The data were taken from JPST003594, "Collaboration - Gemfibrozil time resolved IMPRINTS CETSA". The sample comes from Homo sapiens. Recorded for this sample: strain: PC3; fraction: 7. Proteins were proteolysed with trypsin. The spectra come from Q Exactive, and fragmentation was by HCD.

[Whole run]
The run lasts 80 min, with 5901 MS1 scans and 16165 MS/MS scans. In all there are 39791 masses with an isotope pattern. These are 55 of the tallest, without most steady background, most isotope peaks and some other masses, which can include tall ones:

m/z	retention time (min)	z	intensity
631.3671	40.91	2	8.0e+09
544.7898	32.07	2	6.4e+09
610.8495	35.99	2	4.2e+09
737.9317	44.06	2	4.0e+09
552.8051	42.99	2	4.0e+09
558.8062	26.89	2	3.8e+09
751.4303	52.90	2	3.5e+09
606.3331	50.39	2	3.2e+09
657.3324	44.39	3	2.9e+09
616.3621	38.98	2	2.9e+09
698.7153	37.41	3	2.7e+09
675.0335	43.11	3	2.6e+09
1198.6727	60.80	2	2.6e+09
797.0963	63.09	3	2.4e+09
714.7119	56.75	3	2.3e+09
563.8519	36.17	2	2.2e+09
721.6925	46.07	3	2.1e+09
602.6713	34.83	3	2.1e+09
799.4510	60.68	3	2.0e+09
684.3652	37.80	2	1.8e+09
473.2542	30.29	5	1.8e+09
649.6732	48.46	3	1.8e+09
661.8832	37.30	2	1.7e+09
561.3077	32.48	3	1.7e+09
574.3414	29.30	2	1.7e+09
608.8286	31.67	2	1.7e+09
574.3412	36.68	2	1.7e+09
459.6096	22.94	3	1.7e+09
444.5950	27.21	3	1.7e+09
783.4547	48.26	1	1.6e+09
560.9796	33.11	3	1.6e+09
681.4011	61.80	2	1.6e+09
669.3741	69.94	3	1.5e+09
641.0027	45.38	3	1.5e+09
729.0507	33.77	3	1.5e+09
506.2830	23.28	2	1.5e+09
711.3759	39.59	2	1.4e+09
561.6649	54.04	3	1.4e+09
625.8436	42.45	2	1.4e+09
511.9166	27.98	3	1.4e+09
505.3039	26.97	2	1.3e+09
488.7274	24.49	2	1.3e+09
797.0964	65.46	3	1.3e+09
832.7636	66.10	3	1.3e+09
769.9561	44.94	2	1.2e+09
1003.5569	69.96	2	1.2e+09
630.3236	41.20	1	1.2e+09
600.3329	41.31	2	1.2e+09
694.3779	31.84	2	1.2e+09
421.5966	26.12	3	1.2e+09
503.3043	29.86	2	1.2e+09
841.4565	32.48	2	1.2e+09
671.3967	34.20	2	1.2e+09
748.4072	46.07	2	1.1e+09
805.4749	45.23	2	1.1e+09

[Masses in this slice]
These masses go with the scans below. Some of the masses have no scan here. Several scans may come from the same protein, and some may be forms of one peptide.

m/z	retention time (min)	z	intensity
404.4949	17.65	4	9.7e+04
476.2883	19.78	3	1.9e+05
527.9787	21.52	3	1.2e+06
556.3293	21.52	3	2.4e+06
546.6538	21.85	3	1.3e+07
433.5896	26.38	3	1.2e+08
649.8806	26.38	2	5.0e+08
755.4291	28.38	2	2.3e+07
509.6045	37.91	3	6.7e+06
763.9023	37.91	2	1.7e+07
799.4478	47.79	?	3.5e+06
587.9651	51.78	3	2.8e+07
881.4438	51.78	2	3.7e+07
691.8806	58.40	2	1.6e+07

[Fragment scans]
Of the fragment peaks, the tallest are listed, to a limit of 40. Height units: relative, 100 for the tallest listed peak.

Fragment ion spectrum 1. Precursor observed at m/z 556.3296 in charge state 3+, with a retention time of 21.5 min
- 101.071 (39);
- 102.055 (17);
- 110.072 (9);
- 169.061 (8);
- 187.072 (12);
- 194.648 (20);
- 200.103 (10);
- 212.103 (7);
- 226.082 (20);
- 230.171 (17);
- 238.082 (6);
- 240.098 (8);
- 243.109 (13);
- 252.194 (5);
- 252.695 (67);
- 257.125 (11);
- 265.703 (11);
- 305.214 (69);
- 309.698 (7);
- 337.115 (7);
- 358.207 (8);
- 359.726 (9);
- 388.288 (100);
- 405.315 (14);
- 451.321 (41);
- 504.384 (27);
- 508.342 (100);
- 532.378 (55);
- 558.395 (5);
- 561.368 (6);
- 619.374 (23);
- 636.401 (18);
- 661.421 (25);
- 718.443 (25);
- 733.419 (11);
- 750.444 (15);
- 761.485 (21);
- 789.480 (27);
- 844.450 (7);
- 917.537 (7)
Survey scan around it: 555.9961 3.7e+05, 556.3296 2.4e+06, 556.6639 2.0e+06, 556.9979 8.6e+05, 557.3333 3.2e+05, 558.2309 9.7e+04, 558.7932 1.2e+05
Best candidate: K(+304.21)VEGAQNQGK(+304.21)
ID confidence: very likely, 95%
Also possible: none close
From: Ribosome-binding protein 1 (RRBP1, Q9P2E9)
Assigned peaks:
101.071	imm Q
102.055	imm E
169.061	internal-EG-H2O
187.072	internal-EG
200.103	internal-AQ
243.109	internal-QN
257.125	internal-GAQ
305.214	tag ion
359.726	b4²⁺
405.315	a1
451.321	y1
504.384	a2
508.342	y2
532.378	b2
619.374	y3-NH3
636.401	y3
661.421	b3
718.443	b4
733.419	y4-NH3
750.444	y4
761.485	a5
789.480	b5
917.537	b6

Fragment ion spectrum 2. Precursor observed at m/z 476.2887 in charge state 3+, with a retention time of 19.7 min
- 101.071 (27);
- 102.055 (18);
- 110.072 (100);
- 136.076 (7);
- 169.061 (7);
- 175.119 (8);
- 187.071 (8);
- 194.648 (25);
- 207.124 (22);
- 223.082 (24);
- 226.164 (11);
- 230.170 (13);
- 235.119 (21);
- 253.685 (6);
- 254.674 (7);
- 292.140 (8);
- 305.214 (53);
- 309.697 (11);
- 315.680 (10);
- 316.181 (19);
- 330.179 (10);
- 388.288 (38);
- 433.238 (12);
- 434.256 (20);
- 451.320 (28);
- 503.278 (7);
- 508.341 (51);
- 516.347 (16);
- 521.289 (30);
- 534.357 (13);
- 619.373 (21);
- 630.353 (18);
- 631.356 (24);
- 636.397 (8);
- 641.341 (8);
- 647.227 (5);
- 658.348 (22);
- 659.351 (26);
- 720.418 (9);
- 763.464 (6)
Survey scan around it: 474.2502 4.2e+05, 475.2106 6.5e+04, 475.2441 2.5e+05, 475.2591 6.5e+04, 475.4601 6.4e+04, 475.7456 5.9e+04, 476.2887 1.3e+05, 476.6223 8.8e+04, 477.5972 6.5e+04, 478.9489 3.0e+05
Best candidate: K(+304.21)TEGAQGK(+304.21)
ID confidence: likely, 75%
Also possible: (+304.21)-KTEGAQGK(+304.21), long shot, 5%
Same sequence; the site is what is uncertain.
From: Ribosome-binding protein 1 (RRBP1, Q9P2E9), if the peptide is right
Assigned peaks for the first candidate:
101.071	imm Q
102.055	imm E
226.164	y1²⁺
254.674	y2²⁺
305.214	tag ion
451.320	y1
508.341	y2
516.347	b2-H2O
534.357	b2
619.373	y3-NH3
636.397	y3
720.418	b4

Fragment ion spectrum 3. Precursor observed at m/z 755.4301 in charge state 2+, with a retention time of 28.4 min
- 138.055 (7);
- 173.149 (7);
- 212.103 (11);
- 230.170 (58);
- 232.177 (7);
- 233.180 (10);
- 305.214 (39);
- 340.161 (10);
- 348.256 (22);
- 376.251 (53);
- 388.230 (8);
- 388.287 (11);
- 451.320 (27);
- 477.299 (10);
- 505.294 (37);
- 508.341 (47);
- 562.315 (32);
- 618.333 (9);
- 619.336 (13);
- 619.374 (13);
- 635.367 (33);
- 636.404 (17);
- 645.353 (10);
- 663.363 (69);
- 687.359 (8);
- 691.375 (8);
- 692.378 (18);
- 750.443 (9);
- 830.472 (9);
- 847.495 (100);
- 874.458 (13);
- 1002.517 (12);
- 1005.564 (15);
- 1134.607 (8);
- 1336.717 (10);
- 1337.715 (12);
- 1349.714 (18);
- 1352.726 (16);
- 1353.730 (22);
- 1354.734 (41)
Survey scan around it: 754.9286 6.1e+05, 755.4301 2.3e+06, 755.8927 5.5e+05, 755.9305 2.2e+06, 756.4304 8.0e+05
Best candidate: (+304.21)-AEGTPNQGK(+304.21)
ID confidence: near certain, 99%
Also possible: none close
From: Ribosome-binding protein 1 (RRBP1, Q9P2E9)
Assigned peaks:
212.103	internal-PN
305.214	tag ion
340.161	internal-PNQ
348.256	a1
376.251	b1
451.320	y1
477.299	a2
505.294	b2
508.341	y2
562.315	b3
619.374	y3-NH3
635.367	a4
636.404	y3
645.353	b4-H2O
663.363	b4
750.443	y4
830.472	y5-NH3
847.495	y5
874.458	b6
1002.517	b7
1005.564	y7
1134.607	y8

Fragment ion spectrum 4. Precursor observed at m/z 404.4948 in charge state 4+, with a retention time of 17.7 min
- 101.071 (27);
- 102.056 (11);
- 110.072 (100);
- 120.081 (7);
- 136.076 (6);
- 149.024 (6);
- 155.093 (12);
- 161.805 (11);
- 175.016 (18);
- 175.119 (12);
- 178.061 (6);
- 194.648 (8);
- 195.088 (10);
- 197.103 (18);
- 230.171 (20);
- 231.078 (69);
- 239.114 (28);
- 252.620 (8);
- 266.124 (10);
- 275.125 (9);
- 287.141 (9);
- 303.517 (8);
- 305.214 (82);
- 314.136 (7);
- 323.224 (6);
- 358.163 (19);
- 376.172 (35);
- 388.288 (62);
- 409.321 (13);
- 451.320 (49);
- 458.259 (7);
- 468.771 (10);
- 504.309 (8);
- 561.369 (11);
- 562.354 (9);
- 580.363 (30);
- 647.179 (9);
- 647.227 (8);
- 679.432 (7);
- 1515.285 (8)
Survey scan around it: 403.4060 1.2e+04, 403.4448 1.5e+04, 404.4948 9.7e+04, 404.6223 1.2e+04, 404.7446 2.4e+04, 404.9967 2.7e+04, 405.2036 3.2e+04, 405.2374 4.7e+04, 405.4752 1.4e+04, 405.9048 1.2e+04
Best candidate: THHQK(+304.21)VEK(+304.21)
ID confidence: near certain, 99%
Also possible: none close
From: Ribosome-binding protein 1 (RRBP1, Q9P2E9)
Assigned peaks:
101.071	imm Q
102.056	imm E
110.072	imm H
239.114	b2
252.620	b4²⁺
305.214	tag ion
358.163	b3-H2O
376.172	b3
451.320	y1
468.771	b5²⁺
562.354	y2-H2O
580.363	y2
679.432	y3

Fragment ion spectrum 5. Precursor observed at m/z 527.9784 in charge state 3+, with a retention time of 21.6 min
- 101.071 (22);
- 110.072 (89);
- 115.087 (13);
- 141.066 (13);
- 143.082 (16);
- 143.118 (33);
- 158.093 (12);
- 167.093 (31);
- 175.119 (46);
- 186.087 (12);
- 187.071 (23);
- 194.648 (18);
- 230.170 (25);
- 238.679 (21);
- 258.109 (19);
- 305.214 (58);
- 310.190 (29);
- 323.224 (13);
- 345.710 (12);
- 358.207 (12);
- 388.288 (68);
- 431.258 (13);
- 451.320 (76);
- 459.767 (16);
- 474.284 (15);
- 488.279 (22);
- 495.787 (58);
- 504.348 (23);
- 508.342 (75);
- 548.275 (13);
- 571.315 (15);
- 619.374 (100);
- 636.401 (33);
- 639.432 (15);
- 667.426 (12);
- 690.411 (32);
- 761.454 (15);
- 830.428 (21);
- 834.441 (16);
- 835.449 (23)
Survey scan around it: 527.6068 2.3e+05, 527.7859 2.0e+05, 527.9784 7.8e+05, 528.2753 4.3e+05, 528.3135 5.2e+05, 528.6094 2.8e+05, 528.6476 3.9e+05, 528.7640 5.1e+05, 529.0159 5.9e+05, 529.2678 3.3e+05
Best candidate: K(+304.21)ADAAANQGK(+304.21)
ID confidence: very likely, 90%
Also possible: none close
From: Ribosome-binding protein 1 (RRBP1, Q9P2E9)
Assigned peaks:
101.071	imm Q
258.109	internal-ADA
305.214	tag ion
310.190	b3²⁺
345.710	b4²⁺
451.320	y1
504.348	b2
508.342	y2
619.374	b3
636.401	y3
690.411	b4
761.454	b5

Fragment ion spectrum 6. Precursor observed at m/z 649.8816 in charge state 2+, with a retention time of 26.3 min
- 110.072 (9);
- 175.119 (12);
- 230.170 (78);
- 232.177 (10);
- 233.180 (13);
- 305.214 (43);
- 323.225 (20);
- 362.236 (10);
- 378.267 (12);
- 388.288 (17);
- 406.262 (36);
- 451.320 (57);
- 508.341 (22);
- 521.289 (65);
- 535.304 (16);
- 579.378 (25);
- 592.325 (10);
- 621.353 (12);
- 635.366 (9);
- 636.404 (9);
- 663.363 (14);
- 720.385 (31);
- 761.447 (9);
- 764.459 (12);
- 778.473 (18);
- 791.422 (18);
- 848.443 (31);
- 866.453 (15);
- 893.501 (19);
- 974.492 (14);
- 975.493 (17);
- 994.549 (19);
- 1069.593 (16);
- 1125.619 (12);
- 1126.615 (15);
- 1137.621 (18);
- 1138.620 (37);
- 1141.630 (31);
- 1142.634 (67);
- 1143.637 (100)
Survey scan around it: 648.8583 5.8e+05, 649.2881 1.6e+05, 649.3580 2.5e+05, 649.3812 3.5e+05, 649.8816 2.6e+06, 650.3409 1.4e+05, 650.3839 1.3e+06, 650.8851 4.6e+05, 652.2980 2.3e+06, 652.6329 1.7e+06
Best candidate: (+304.21)-TEGAQGK(+304.21)
ID confidence: near certain, 99%
Also possible: none close
From: Ribosome-binding protein 1 (RRBP1, Q9P2E9)
Assigned peaks:
305.214	tag ion
378.267	a1
406.262	b1
451.320	y1
508.341	y2
535.304	b2
592.325	b3
635.366	a4
636.404	y3
663.363	b4
764.459	y5
791.422	b5
848.443	b6
893.501	y6

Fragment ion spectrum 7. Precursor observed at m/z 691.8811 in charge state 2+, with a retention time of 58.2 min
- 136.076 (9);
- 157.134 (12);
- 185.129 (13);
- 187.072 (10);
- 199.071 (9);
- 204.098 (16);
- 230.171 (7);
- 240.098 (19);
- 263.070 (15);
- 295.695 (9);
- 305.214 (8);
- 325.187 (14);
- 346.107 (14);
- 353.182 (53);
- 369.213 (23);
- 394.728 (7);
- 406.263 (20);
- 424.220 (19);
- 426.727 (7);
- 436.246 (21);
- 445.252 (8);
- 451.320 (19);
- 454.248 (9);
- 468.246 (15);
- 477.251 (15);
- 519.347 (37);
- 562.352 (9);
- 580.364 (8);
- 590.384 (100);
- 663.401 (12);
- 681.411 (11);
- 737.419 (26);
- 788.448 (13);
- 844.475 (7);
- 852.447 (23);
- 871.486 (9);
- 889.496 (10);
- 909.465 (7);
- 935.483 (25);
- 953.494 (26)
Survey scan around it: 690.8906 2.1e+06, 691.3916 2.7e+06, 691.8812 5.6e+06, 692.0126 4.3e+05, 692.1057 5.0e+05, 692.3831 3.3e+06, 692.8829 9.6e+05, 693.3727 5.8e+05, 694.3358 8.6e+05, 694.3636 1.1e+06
Best candidate: (+304.21)-TLAM(+15.99)DTILAN
ID confidence: near certain, 99%
Also possible: none close
From: Glucosamine-6-phosphate deaminase 1 (GNPDA1, P46926) (or a close relative)
Assigned peaks:
157.134	internal-LA-CO
185.129	internal-LA
187.072	y2-NH3
204.098	y2
263.070	internal-M(+15.99)D
305.214	tag ion
406.263	b1
519.347	b2
590.384	b3
737.419	b4
788.448	b5-CH4SO
852.447	b5
889.496	b6-CH4SO
935.483	b6-H2O
953.494	b6

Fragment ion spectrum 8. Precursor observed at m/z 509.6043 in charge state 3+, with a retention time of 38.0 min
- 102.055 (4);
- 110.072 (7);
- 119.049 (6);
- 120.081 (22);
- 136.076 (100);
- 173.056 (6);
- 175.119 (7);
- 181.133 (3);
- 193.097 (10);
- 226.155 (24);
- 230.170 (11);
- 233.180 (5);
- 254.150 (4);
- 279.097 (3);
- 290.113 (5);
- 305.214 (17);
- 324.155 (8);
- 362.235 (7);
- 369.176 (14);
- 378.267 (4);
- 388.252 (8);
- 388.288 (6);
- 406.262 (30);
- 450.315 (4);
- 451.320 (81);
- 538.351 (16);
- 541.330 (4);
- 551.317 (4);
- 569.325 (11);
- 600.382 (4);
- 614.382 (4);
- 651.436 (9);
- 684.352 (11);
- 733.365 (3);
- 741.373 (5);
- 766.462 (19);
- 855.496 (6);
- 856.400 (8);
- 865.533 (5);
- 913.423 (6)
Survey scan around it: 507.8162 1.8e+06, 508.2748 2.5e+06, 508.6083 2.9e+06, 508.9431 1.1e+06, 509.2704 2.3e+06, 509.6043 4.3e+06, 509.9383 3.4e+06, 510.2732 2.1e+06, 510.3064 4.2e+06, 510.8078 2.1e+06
Best candidate: (+304.21)-TYDGDGYK(+304.21)
ID confidence: near certain, 99%
Also possible: none close
From: Diphosphoinositol polyphosphate phosphohydrolase 1 (NUDT3, O95989)
Assigned peaks:
136.076	imm Y
173.056	internal-DG
279.097	internal-YD
305.214	tag ion
378.267	a1
406.262	b1
451.320	y1
541.330	a2
551.317	b2-H2O
569.325	b2
614.382	y2
684.352	b3
741.373	b4
856.400	b5
913.423	b6

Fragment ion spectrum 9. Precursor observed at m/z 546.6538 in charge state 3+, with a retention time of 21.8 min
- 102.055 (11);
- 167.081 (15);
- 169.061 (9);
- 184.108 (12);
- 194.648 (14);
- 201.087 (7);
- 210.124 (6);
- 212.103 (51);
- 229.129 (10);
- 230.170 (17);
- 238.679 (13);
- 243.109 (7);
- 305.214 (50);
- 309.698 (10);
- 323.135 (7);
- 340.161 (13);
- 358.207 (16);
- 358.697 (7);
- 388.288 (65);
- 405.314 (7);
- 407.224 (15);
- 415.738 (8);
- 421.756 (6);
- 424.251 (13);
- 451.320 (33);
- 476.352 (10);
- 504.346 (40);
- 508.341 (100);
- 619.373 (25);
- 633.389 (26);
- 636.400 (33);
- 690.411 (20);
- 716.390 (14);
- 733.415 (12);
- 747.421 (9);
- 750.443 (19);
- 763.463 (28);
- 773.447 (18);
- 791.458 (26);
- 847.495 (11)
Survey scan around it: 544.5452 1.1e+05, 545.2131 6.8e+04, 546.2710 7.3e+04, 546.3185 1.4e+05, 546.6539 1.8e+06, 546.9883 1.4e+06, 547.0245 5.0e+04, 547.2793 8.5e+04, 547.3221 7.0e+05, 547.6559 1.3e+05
Against scan 3, the neutral mass is about 128.09 Da heavier. Shared peaks include scan 3's y1, y2, y3, y4 and y5. Shifted by that mass: that scan's b1 to 504.346 (b2 here), b2 to 633.389 (b3 here), b3 to 690.411 (b4 here), b4 to 791.458 (b5 here).
Best candidate: K(+304.21)AEGTPNQGK(+304.21)
ID confidence: very likely, 95%
Also possible: none close
From: Ribosome-binding protein 1 (RRBP1, Q9P2E9)
Assigned peaks:
102.055	imm E
184.108	internal-PN-CO
201.087	internal-AE
212.103	internal-PN
243.109	internal-NQ
305.214	tag ion
340.161	internal-PNQ
405.314	a1
415.738	y5-NH3²⁺
424.251	y5²⁺
451.320	y1
476.352	a2
504.346	b2
508.341	y2
619.373	y3-NH3
633.389	b3
636.400	y3
690.411	b4
733.415	y4-NH3
750.443	y4
763.463	a5
773.447	b5-H2O
791.458	b5
847.495	y5

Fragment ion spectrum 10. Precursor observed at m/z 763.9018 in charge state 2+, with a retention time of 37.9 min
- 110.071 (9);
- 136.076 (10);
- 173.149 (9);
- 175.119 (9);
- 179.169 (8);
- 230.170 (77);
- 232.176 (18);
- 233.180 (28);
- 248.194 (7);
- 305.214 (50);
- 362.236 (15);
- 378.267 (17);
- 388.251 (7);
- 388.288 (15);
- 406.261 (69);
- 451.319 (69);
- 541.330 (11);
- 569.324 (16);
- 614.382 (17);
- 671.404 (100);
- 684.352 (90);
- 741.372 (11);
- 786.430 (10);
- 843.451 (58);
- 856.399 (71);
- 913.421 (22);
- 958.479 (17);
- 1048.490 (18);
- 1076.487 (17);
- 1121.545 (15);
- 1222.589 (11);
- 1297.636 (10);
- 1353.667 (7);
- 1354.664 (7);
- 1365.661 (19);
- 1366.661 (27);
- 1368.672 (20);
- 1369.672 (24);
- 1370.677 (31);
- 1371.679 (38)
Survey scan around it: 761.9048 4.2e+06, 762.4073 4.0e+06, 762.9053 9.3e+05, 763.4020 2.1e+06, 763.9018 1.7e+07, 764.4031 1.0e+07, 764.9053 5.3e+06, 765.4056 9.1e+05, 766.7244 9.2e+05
Same neutral mass as scan 8, at another charge and at about the same time. Recurring here: scan 8's b1, b2, b3, b4, b5, b6, y1 and y2.
Best candidate: (+304.21)-TYDGDGYK(+304.21)
ID confidence: near certain, 99%
Also possible: none close
From: Diphosphoinositol polyphosphate phosphohydrolase 1 (NUDT3, O95989)
Assigned peaks:
136.076	imm Y
305.214	tag ion
378.267	a1
406.261	b1
451.319	y1
541.330	a2
569.324	b2
614.382	y2
671.404	y3
684.352	b3
741.372	b4
786.430	y4
843.451	y5
856.399	b5
913.421	b6
958.479	y6
1048.490	a7
1076.487	b7
1121.545	y7

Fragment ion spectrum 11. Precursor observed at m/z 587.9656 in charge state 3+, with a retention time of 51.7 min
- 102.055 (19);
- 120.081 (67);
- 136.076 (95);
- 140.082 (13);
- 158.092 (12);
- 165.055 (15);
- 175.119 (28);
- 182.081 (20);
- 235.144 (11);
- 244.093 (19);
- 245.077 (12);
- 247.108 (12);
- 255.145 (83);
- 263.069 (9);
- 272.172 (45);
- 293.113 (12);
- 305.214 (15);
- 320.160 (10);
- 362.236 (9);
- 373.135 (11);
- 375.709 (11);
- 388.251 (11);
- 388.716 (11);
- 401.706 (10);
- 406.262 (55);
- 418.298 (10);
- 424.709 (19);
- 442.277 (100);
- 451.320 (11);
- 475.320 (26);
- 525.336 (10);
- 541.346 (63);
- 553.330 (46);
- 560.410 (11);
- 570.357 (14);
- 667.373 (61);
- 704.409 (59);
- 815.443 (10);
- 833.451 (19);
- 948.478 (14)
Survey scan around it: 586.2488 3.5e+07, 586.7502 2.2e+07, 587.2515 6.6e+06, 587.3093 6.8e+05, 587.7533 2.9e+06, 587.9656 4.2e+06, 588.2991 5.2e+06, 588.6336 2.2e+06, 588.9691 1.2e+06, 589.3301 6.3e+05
Best candidate: (+304.21)-TFNM(+15.99)DEYVGLPR
ID confidence: near certain, 99%
Also possible: none close
From: Glucosamine-6-phosphate deaminase 1 (GNPDA1, P46926) (or a close relative)
Assigned peaks:
102.055	imm E
120.081	imm F
136.076	imm Y
158.092	y1-NH3
175.119	y1
245.077	internal-DE
255.145	y2-NH3
263.069	internal-M(+15.99)D
272.172	y2
293.113	internal-EY
305.214	tag ion
320.160	internal-YVG
406.262	b1
442.277	y4
525.336	a2
541.346	y5
553.330	b2
667.373	b3
704.409	y6
815.443	y7-H2O
833.451	y7
948.478	y8

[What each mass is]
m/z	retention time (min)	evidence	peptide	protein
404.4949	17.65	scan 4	THHQK(+304.21)VEK(+304.21)	RRBP1
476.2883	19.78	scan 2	K(+304.21)TEGAQGK(+304.21) (uncertain)	RRBP1, if the peptide is right
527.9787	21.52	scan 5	K(+304.21)ADAAANQGK(+304.21)	RRBP1
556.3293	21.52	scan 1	K(+304.21)VEGAQNQGK(+304.21)	RRBP1
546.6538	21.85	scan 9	K(+304.21)AEGTPNQGK(+304.21)	RRBP1
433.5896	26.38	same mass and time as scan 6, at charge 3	(+304.21)-TEGAQGK(+304.21)	RRBP1
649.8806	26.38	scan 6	(+304.21)-TEGAQGK(+304.21)	RRBP1
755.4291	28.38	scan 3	(+304.21)-AEGTPNQGK(+304.21)	RRBP1
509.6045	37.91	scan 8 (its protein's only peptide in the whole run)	(+304.21)-TYDGDGYK(+304.21)	NUDT3 (rests on one peptide)
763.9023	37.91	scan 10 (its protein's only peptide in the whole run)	(+304.21)-TYDGDGYK(+304.21)	NUDT3 (rests on one peptide)
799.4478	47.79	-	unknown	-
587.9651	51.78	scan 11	(+304.21)-TFNM(+15.99)DEYVGLPR	GNPDA1 (or a close relative)
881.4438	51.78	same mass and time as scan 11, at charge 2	(+304.21)-TFNM(+15.99)DEYVGLPR	GNPDA1 (or a close relative)
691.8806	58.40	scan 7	(+304.21)-TLAM(+15.99)DTILAN	GNPDA1 (or a close relative)

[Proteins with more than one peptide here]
- Scans 1, 3, 4, 5, 6 and 9: 6 peptides of Ribosome-binding protein 1 (RRBP1, Q9P2E9). These scans cover residues 52-59, 221-230, 301-310, 522-528 and 589-598 of its 1410 residues. Scan 2 may belong here too.
- Scans 7 and 11: 2 peptides of Glucosamine-6-phosphate deaminase 1 (GNPDA1, P46926). These scans cover residues 68-79 and 161-170 of its 289 residues. Each could also come from a close relative.